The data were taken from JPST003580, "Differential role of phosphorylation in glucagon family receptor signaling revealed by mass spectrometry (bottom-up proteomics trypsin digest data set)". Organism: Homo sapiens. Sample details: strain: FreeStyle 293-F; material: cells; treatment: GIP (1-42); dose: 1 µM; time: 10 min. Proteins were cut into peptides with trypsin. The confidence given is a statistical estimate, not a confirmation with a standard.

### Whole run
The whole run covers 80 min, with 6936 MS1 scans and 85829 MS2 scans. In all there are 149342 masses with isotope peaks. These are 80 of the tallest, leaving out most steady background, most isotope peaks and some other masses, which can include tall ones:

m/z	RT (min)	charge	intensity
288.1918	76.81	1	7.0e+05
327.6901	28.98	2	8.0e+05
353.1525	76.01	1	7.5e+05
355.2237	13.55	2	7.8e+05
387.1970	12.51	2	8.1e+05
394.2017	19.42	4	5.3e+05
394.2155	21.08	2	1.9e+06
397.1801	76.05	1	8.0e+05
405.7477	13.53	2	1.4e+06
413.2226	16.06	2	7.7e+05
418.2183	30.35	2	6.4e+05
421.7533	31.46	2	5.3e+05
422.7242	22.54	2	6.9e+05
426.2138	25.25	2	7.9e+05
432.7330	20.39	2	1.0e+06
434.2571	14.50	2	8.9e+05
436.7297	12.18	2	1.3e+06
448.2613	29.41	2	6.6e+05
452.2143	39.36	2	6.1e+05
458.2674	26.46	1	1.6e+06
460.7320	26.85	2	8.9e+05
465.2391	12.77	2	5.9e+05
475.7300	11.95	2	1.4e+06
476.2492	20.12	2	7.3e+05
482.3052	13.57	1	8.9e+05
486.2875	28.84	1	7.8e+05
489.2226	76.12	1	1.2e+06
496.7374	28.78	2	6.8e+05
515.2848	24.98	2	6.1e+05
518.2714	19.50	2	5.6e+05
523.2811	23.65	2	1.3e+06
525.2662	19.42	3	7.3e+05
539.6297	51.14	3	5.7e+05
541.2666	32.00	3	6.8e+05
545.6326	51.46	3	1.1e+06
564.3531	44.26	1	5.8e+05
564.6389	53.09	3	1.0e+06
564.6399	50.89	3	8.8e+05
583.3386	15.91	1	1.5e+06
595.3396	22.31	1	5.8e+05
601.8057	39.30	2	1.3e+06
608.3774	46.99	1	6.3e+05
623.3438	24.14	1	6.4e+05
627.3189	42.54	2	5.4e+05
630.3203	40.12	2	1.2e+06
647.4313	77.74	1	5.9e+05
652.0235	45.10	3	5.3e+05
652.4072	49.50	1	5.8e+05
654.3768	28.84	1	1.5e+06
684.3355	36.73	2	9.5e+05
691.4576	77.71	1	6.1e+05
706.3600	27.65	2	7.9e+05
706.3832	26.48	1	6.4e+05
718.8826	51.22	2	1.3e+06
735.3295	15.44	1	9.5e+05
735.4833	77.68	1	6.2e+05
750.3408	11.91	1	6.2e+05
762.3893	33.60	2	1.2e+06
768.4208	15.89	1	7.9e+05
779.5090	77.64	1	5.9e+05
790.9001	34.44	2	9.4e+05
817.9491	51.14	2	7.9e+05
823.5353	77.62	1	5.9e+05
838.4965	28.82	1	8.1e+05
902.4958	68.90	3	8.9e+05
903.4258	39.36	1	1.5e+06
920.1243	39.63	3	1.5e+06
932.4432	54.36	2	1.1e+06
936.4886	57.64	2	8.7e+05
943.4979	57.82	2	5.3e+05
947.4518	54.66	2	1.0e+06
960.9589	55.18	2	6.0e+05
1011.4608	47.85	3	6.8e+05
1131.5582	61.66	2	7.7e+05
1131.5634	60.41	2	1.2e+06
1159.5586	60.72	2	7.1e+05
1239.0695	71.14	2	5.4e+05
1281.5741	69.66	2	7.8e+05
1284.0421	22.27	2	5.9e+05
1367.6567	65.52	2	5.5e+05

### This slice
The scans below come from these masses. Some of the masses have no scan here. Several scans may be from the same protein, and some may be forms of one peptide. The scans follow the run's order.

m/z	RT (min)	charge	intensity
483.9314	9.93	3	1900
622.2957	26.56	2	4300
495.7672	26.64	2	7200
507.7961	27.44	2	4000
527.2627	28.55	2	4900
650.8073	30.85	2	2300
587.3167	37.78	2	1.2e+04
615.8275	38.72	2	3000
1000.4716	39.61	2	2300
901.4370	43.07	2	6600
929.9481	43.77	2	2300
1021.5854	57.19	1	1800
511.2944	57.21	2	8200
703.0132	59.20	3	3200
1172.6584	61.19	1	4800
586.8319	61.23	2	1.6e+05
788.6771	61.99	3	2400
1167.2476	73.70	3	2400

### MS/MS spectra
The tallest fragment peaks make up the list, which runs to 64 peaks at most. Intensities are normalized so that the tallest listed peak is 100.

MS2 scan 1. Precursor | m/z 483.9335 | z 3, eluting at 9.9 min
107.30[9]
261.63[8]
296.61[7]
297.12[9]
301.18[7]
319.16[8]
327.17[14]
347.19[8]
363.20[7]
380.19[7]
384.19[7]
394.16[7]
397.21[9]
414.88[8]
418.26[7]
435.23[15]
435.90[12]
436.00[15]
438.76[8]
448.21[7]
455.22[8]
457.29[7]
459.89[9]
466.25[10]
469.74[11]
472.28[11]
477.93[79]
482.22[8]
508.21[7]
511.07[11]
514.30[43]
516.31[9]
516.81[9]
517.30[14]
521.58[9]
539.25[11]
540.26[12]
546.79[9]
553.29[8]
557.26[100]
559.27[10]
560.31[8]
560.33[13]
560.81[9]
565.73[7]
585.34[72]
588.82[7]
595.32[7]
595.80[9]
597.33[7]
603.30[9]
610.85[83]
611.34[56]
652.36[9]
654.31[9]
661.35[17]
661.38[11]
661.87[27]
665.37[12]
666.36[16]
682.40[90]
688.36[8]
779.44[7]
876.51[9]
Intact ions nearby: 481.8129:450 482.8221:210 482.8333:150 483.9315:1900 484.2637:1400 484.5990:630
Peptide candidates: {"QTTSRPPPAGGRPK": "99%"}
Source protein: Unconventional myosin-Ie (MYO1E, Q12965)
Fragment annotation: 457.29 y4; 514.30 y5 +G; 585.34 y6 +A; 682.40 y7 +P; 779.44 y8 +P; 876.51 y9 +P; 438.76 y9++; 516.81 y10++ +R; 560.33 y11++ +S; 610.85 y12++ +T; 661.38 y13++ +T; 665.37 y7-NH3; 652.36 y13-H2O++; 557.26 b5-NH3; 654.31 b6-NH3; 327.17 b6-H2O++; 477.93 parent-H2O+++; 363.20 int. PPPA; 380.19 int. PPAGG

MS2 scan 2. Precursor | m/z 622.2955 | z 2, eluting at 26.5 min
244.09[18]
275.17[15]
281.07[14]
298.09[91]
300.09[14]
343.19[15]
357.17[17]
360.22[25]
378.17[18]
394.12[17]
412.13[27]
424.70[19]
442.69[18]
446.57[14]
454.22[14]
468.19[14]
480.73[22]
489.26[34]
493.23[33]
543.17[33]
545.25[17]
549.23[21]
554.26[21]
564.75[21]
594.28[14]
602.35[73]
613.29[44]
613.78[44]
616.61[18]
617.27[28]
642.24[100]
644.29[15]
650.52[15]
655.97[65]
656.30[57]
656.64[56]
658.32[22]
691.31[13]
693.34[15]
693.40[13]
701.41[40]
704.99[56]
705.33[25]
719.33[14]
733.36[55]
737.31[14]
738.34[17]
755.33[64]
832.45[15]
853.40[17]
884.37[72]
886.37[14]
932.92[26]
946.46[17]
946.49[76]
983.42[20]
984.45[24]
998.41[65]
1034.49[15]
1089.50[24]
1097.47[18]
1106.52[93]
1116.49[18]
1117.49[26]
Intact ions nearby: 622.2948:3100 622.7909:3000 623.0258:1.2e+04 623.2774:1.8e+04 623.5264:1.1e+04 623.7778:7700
Peptide candidates: {"HC(cam)NMVLENVK": "99%"}
Source protein: Small nuclear ribonucleoprotein Sm D2 (SNRPD2, P62316)
Fragment annotation: 360.22 y3 +NVK; 489.26 y4 +E; 602.35 y5 +L; 701.41 y6 +V; 832.45 y7 +M; 946.49 y8 +N; 1106.52 y9 +C(cam); 298.09 b2 +HC(cam); 412.13 b3 +N; 543.17 b4 +M; 642.24 b5 +V; 755.33 b6 +L; 378.17 b6++; 884.37 b7 +E; 442.69 b7++; 998.41 b8 +N; 1097.47 b9 +V; 549.23 b9++; 343.19 y3-NH3; 1089.50 y9-NH3; 545.25 y9-NH3++; 394.12 b3-H2O; 737.31 b6-H2O; 613.29 parent-H2O++; 613.78 parent-NH3++; 244.09 int. EN; 357.17 int. LEN

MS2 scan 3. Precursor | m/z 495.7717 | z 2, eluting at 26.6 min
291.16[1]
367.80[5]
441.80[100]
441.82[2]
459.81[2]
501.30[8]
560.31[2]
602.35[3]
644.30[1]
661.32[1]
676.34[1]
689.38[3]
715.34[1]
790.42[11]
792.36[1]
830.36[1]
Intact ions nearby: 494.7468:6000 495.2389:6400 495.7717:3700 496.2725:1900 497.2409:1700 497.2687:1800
Peptide candidates: {"SITSTPLSGK": "99%"}
Source protein: Ankycorbin (RAI14, Q9P0K7)
Fragment annotation: 291.16 y3 +SGK; 501.30 y5 +PL; 602.35 y6 +T; 689.38 y7 +S; 790.42 y8 +T

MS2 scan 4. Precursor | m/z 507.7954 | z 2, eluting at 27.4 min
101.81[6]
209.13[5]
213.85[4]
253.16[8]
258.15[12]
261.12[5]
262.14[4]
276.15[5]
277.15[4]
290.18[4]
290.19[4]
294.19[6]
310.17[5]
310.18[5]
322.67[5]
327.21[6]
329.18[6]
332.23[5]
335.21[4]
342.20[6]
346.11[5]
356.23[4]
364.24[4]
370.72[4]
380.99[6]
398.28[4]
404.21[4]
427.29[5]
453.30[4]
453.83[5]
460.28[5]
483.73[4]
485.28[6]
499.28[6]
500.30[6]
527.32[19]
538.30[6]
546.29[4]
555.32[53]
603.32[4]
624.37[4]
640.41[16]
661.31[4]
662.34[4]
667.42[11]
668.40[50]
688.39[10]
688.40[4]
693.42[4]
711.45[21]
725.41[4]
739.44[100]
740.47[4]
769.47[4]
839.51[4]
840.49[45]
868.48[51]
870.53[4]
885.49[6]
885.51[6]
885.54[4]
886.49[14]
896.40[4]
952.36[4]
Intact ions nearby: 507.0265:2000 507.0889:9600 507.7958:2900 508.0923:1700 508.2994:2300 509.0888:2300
Peptide candidates: {"(cam)-LRVELAEK": "50%"}
Source protein: Myosin-10 (MYH10, P35580), if the peptide is right
Fragment annotation: 276.15 y2 +EK; 460.28 y4 +LA; 688.39 y6 +VE; 327.21 b2 +(cam)-LR; 555.32 b4 +VE; 668.40 b5 +L; 739.44 b6 +A; 868.48 b7 +E; 258.15 y2-H2O; 329.18 y3-H2O; 310.18 b2-NH3; 538.30 b4-NH3; 398.28 a3; 527.32 a4; 640.41 a5; 711.45 a6; 840.49 a7; 499.28 parent-NH3++; 342.20 int. VEL

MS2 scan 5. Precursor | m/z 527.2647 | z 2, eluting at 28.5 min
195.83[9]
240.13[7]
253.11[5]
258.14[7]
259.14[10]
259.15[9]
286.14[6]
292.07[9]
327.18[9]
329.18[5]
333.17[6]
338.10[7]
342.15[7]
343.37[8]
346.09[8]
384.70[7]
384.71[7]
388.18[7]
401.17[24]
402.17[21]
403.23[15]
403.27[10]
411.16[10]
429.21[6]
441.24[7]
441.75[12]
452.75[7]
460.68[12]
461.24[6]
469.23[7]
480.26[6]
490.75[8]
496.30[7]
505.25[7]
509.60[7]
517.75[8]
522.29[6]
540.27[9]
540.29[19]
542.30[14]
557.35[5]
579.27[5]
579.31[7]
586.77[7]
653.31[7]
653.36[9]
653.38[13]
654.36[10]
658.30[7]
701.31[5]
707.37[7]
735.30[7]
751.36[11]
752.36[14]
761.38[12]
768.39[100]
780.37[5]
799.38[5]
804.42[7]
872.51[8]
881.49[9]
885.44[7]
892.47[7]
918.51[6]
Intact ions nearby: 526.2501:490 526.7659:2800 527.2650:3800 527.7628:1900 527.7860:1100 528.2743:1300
Peptide candidates: {"(cam)-DIDIHEVR": "75%", "D(cam)IDIHEVR": "10%"}
Source protein: Heterogeneous nuclear ribonucleoprotein U (HNRNPU, Q00839)
Fragment annotation for the first candidate: 403.23 y3 +EVR; 540.29 y4 +H; 653.38 y5 +I; 327.18 y5++; 768.39 y6 +D; 384.70 y6++; 881.49 y7 +I; 441.24 y7++; 286.14 b2 +(cam)-DI; 401.17 b3 +D; 522.29 y4-H2O; 751.36 y6-NH3; 258.14 a2

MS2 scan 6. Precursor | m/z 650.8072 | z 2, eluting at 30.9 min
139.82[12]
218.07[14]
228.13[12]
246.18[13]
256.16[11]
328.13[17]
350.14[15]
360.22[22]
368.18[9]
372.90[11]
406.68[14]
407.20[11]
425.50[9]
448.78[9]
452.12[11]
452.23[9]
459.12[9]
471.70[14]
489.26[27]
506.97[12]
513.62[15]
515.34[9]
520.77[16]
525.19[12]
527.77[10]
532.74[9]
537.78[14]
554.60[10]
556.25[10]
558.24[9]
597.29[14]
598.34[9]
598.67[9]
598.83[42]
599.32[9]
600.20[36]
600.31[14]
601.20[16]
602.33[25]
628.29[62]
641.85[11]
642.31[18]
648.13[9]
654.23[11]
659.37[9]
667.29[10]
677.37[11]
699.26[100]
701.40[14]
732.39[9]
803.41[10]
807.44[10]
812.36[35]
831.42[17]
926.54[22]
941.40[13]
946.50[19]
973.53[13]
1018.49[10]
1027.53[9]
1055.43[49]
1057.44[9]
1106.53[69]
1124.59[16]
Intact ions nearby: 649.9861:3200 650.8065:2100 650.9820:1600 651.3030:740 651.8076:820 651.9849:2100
Relative to scan 2, this peptide measures about 57.02 Da heavier. Shared peaks include that scan's y3, y4, y8 and y9. Shifted by that mass, divided by the ion's charge: that scan's b4 to 600.20, b5 to 699.26, b6 to 812.36, b6++ to 406.68, b7 to 941.40.
Peptide candidates: {"(cam)-HC(cam)NMVLENVK": "80%", "H(cam)C(cam)NMVLENVK": "10%"}
Source protein: Small nuclear ribonucleoprotein Sm D2 (SNRPD2, P62316)
Fragment annotation for the first candidate: 246.18 y2 +VK; 360.22 y3 +N; 489.26 y4 +E; 946.50 y8; 1106.53 y9 +C(cam); 600.20 b4; 699.26 b5 +V; 350.14 b5++; 812.36 b6 +L; 406.68 b6++; 941.40 b7 +E; 1055.43 b8 +N

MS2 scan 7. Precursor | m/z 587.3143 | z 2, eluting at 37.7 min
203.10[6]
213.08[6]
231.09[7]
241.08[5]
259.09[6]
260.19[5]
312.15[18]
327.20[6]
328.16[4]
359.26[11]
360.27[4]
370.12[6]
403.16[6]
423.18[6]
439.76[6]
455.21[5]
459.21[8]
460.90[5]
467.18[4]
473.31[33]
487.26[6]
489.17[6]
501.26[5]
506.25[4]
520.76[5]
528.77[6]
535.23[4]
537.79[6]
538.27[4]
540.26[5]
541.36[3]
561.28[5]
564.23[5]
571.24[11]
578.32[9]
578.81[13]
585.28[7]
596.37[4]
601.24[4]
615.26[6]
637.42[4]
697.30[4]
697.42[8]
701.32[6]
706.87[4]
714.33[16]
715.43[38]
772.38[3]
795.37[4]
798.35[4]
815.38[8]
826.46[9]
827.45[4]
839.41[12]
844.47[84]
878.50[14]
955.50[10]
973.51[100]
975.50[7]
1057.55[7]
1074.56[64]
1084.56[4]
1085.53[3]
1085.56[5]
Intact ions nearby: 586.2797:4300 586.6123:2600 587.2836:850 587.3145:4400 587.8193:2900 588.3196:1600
Peptide candidates: {"VTEEEINVLK": "99%"}
Source protein: Ankycorbin (RAI14, Q9P0K7)
Fragment annotation: 260.19 y2 +LK; 359.26 y3 +V; 473.31 y4 +N; 715.43 y6 +EI; 844.47 y7 +E; 973.51 y8 +E; 487.26 y8++; 1074.56 y9 +T; 537.79 y9++; 459.21 b4; 701.32 b6 +EI; 815.38 b7 +N; 697.42 y6-H2O; 826.46 y7-H2O; 827.45 y7-NH3; 955.50 y8-H2O; 1057.55 y9-NH3; 528.77 y9-H2O++; 312.15 b3-H2O; 798.35 b7-NH3; 578.32 parent-H2O++; 578.81 parent-NH3++; 327.20 int. INV

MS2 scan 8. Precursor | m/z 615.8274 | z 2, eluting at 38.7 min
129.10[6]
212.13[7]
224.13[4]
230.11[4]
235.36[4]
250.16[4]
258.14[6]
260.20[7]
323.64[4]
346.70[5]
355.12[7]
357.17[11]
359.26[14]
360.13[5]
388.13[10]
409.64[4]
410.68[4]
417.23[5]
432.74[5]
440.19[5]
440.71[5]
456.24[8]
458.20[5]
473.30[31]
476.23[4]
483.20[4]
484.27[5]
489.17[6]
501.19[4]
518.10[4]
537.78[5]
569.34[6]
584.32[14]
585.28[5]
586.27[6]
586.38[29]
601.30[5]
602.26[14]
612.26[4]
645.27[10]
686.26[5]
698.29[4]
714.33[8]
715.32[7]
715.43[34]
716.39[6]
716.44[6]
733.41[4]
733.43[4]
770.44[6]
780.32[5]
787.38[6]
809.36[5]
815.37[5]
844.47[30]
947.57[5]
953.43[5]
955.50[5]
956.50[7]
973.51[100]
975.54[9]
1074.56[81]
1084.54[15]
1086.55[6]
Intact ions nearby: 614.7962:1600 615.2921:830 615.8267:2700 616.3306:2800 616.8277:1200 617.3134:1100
Compared with scan 7, the neutral mass is about 57.03 Da heavier. The peaks in common include scan 7's y2, y3, y4, y6, y7, y8 and y9.
Peptide candidates: {"(cam)-VTEEEINVLK": "85%"}
Source protein: Ankycorbin (RAI14, Q9P0K7)
Fragment annotation: 260.20 y2 +LK; 359.26 y3 +V; 473.30 y4 +N; 586.38 y5 +I; 715.43 y6 +E; 844.47 y7 +E; 973.51 y8 +E; 1074.56 y9 +T; 537.78 y9++; 258.14 b2 +(cam)-VT; 645.27 b5 +EEE; 1084.54 b9; 955.50 y8-H2O; 357.17 int. EIN; 360.13 int. TEE; 388.13 int. EEE; 456.24 int. EINV; 489.17 int. TEEE

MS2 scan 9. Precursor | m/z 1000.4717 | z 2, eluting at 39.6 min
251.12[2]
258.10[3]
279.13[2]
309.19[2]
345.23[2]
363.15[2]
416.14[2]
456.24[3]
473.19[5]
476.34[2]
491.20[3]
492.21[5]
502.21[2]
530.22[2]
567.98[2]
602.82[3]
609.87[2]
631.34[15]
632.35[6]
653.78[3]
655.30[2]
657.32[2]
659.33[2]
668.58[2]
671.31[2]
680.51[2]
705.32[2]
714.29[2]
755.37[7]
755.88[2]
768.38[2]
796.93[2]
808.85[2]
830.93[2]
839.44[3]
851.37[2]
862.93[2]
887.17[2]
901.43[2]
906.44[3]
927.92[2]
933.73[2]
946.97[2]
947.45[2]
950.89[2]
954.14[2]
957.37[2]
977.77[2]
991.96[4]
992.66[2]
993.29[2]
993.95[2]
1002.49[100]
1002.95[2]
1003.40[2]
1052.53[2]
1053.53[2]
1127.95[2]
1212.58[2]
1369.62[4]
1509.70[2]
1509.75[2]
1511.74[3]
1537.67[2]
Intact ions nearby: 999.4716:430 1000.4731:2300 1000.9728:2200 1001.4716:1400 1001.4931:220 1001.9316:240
Peptide candidates: {"TSSSQPVTC(cam)NVAHPATNTK": "99%"}
Fragment annotation: 631.34 y6; 839.44 y8 +AH; 1052.53 y10 +NV; 1212.58 y11 +C(cam); 657.32 y12++ +T; 1509.75 y14 +PV; 755.37 y14++; 862.93 y16++ +SQ; 906.44 y17++ +S; 363.15 b4; 491.20 b5 +Q; 1369.62 b13; 258.10 b3-H2O; 991.96 parent-NH3++; 1053.53 y10 13C

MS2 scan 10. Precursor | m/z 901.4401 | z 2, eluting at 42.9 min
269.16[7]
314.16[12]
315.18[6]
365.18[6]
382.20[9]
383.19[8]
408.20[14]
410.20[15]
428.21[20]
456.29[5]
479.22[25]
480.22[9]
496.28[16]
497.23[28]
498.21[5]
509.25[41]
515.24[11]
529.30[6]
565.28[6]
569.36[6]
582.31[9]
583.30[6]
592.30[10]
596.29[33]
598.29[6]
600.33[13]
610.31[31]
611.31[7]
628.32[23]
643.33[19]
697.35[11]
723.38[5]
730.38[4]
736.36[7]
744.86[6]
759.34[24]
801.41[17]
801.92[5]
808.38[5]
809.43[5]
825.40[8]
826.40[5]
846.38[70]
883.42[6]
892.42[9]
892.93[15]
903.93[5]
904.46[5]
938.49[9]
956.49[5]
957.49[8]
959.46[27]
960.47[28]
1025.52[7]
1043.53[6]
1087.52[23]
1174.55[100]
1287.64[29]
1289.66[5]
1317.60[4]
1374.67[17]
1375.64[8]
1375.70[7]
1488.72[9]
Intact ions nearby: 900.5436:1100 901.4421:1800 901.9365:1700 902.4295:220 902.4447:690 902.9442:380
Peptide candidates: {"EALNSLSQLSYSTSSSK": "99%"}
Source protein: Ankycorbin (RAI14, Q9P0K7)
Fragment annotation: 408.20 y4; 509.25 y5 +T; 596.29 y6 +S; 759.34 y7 +Y; 846.38 y8 +S; 959.46 y9 +L; 1087.52 y10 +Q; 1174.55 y11 +S; 1287.64 y12 +L; 1374.67 y13 +S; 1488.72 y14 +N; 744.86 y14++; 801.41 y15++ +L; 314.16 b3 +EAL; 428.21 b4 +N; 515.24 b5 +S; 628.32 b6 +L; 956.49 b9 +SQL; 1043.53 b10 +S; 736.36 y14-NH3++; 410.20 b4-H2O; 497.23 b5-H2O; 498.21 b5-NH3; 610.31 b6-H2O; 611.31 b6-NH3; 697.35 b7-H2O; 825.40 b8-H2O; 826.40 b8-NH3; 938.49 b9-H2O; 1025.52 b10-H2O; 600.33 a6; 892.42 parent-H2O++; 892.93 parent-NH3++; 960.47 y9 13C

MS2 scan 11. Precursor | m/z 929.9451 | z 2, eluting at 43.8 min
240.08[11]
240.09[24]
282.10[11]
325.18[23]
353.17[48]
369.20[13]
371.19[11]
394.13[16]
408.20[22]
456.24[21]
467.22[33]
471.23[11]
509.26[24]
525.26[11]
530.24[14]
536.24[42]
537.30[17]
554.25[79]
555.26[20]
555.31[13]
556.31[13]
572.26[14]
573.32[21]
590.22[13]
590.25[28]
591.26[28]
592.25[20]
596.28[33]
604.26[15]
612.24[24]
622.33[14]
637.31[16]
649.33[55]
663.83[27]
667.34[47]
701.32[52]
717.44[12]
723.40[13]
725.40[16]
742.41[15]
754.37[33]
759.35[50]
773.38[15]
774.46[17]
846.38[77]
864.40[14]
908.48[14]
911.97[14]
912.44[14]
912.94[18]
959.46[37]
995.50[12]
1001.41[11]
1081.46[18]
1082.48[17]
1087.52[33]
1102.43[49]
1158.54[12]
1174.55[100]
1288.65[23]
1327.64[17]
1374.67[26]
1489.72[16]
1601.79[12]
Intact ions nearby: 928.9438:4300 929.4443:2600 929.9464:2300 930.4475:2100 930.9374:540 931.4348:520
Peptide candidates: {"(cam)-EALNSLSQLSYSTSSSK": "25%", "E(cam)ALNSLSQLSYSTSSSK": "25%"}
Source protein: Ankycorbin (RAI14, Q9P0K7), if the peptide is right
Fragment annotation for the first candidate: 408.20 y4; 509.26 y5 +T; 596.28 y6 +S; 759.35 y7 +Y; 846.38 y8 +S; 959.46 y9 +L; 1087.52 y10 +Q; 1174.55 y11 +S; 1374.67 y13 +SL; 1601.79 y15 +LN; 371.19 b3 +(cam)-EAL; 572.26 b5 +NS; 471.23 y9-H2O++; 240.09 b2-H2O; 353.17 b3-H2O; 467.22 b4-H2O; 554.25 b5-H2O; 667.34 b6-H2O; 754.37 b7-H2O; 995.50 b9-H2O

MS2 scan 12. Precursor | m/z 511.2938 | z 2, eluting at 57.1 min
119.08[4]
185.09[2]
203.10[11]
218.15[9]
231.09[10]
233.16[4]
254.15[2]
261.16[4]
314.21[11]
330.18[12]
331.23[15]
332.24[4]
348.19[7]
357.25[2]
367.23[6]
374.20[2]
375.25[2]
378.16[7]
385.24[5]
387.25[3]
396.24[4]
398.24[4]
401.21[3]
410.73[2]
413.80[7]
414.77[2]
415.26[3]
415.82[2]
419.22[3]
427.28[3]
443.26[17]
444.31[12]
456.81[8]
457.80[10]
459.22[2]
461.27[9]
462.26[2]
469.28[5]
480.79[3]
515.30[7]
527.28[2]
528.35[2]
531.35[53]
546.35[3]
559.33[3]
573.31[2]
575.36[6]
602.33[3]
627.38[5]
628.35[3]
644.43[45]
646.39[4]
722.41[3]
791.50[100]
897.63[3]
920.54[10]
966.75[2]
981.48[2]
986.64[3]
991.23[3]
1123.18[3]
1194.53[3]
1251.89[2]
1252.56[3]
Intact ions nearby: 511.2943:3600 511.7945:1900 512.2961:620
Peptide candidates: {"TEFLSLLAK": "99%"}
Source protein: Unconventional myosin-Ie (MYO1E, Q12965)
Fragment annotation: 218.15 y2 +AK; 331.23 y3 +L; 444.31 y4 +L; 531.35 y5 +S; 644.43 y6 +L; 791.50 y7 +F; 396.24 y7++; 920.54 y8 +E; 231.09 b2 +TE; 378.16 b3 +F; 314.21 y3-NH3; 387.25 y7-H2O++; 203.10 a2; 233.16 int. FL-CO; 261.16 int. FL; 330.18 int. FLS-H2O; 348.19 int. FLS; 385.24 int. SLLA; 461.27 int. FLSL

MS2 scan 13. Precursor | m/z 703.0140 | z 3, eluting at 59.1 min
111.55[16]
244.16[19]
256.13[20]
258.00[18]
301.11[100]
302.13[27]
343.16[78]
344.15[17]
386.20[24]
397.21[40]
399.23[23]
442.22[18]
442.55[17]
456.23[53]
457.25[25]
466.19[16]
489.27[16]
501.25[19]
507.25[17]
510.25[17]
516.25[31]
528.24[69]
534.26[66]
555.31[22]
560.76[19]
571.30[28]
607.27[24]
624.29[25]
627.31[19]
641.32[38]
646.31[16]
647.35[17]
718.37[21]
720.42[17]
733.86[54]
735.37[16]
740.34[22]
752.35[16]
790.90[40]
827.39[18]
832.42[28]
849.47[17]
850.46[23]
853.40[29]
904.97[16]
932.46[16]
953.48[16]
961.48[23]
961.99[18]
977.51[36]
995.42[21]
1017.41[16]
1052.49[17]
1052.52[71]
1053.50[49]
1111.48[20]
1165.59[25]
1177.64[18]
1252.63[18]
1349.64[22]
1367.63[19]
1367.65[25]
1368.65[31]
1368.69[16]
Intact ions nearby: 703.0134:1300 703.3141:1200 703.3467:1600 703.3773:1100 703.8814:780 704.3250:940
Peptide candidates: {"(cam)-GADLNLVDSLGYNALHYSK": "70%"}
Source protein: Ankycorbin (RAI14, Q9P0K7), if the peptide is right
Fragment annotation: 397.21 y3 +YSK; 534.26 y4 +H; 647.35 y5 +L; 718.37 y6 +A; 832.42 y7 +N; 1052.52 y9 +GY; 1165.59 y10 +L; 1252.63 y11 +S; 1367.65 y12 +D; 733.86 y13++ +V; 961.48 y17++; 301.11 b3 +(cam)-GAD; 528.24 b5 +LN; 641.32 b6 +L; 516.25 y4-H2O; 1349.64 y12-H2O; 624.29 b6-NH3; 442.22 int. NLVD; 1368.65 y12 13C

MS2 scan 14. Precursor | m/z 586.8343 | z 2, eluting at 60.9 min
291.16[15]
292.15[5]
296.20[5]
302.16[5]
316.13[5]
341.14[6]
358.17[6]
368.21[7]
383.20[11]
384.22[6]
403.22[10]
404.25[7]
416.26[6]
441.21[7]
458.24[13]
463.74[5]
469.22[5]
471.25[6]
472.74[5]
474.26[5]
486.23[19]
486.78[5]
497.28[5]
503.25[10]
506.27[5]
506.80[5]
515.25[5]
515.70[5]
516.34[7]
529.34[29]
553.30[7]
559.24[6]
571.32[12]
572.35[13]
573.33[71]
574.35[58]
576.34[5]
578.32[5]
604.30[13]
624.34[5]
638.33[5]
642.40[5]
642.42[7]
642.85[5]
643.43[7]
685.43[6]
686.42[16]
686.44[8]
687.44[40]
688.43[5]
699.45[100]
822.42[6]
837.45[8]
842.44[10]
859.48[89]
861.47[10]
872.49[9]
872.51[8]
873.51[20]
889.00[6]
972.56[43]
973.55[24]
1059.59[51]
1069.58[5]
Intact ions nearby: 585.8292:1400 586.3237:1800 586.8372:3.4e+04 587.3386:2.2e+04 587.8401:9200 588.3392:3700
Peptide candidates: {"LSLC(cam)GLLLQR": "90%"}
Source protein: Gastric inhibitory polypeptide receptor (GIPR, P48546)
Fragment annotation: 416.26 y3 +LQR; 529.34 y4 +L; 642.42 y5 +L; 699.45 y6 +G; 859.48 y7 +C(cam); 972.56 y8 +L; 486.78 y8++; 1059.59 y9 +S; 842.44 y7-NH3; 296.20 b3-H2O

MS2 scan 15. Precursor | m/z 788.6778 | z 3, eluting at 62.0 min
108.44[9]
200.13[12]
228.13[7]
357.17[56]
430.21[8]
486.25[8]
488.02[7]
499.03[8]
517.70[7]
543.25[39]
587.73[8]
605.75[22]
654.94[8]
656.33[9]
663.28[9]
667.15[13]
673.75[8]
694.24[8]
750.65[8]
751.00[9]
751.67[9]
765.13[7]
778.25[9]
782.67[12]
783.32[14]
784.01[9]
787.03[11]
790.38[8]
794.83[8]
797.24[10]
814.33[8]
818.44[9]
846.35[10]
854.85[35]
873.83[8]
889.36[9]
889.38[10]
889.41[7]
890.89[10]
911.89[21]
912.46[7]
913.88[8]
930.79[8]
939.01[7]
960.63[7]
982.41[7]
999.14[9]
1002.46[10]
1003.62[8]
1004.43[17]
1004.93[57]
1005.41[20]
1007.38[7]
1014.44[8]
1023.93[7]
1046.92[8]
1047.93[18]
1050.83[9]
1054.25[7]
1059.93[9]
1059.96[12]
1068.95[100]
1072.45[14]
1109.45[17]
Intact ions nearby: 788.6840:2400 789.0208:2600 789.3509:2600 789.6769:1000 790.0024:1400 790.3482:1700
Peptide candidates: unidentified

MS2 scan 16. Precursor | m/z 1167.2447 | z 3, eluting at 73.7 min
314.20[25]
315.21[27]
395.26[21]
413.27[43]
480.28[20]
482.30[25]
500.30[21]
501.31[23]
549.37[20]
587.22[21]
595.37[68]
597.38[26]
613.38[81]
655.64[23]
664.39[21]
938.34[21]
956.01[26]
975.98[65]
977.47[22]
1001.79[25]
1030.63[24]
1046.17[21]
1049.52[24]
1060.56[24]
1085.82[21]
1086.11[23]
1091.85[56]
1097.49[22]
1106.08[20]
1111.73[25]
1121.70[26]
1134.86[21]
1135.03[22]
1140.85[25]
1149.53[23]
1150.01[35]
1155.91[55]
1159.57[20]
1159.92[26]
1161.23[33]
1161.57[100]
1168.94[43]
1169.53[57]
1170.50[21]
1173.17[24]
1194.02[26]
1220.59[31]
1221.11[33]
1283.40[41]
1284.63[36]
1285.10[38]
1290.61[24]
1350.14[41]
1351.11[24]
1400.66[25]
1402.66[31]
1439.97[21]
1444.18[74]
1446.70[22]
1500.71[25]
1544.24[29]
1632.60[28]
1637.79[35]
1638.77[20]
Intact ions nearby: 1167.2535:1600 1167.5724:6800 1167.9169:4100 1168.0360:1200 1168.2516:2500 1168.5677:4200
Peptide candidates: {"ILSVSLSTMQDDIFILHEQEYDSLLESVFK": "90%"}
Source protein: Unconventional myosin-Ie (MYO1E, Q12965)
Fragment annotation: 480.28 y4; 1220.59 y20++; 1284.63 y21++ +Q; 1350.14 y22++ +M; 1400.66 y23++ +T; 1444.18 y24++ +S; 1500.71 y25++ +L; 1544.24 y26++ +S; 314.20 b3 +ILS; 413.27 b4 +V; 500.30 b5 +S; 613.38 b6 +L; 1060.56 b10; 1290.61 b12 +DD; 395.26 b4-H2O; 482.30 b5-H2O; 595.37 b6-H2O; 1161.23 parent-H2O+++; 1161.57 parent-NH3+++

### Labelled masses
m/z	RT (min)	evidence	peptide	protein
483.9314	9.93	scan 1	QTTSRPPPAGGRPK	MYO1E
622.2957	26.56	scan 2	HC(cam)NMVLENVK	SNRPD2
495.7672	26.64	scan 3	SITSTPLSGK	RAI14
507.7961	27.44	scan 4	(cam)-LRVELAEK (uncertain)	MYH10, if the peptide is right
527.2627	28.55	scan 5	(cam)-DIDIHEVR (site uncertain)	HNRNPU
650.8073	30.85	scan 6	(cam)-HC(cam)NMVLENVK (site uncertain)	SNRPD2
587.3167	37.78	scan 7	VTEEEINVLK	RAI14
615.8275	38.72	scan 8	(cam)-VTEEEINVLK	RAI14
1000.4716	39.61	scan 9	TSSSQPVTC(cam)NVAHPATNTK	-
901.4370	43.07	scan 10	EALNSLSQLSYSTSSSK	RAI14
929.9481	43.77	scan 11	(cam)-EALNSLSQLSYSTSSSK (only a guess)	RAI14, if the peptide is right
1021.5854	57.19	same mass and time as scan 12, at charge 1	TEFLSLLAK	MYO1E
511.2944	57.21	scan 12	TEFLSLLAK	MYO1E
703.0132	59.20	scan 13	(cam)-GADLNLVDSLGYNALHYSK (uncertain)	RAI14, if the peptide is right
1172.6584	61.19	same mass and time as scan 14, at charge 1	LSLC(cam)GLLLQR	GIPR
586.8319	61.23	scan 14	LSLC(cam)GLLLQR	GIPR
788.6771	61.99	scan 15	no label	-
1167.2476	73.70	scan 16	ILSVSLSTMQDDIFILHEQEYDSLLESVFK	MYO1E

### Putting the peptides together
- Scans 1, 12 and 16: 3 peptides of Unconventional myosin-Ie (MYO1E, Q12965). These scans cover residues 821-859 and 1031-1044 of its 1108 residues.
- Scans 3, 7, 8 and 10: 3 peptides of Ankycorbin (RAI14, Q9P0K7). These scans cover residues 293-302, 527-536 and 896-912 of its 980 residues. Scans 11 and 13 may belong here too.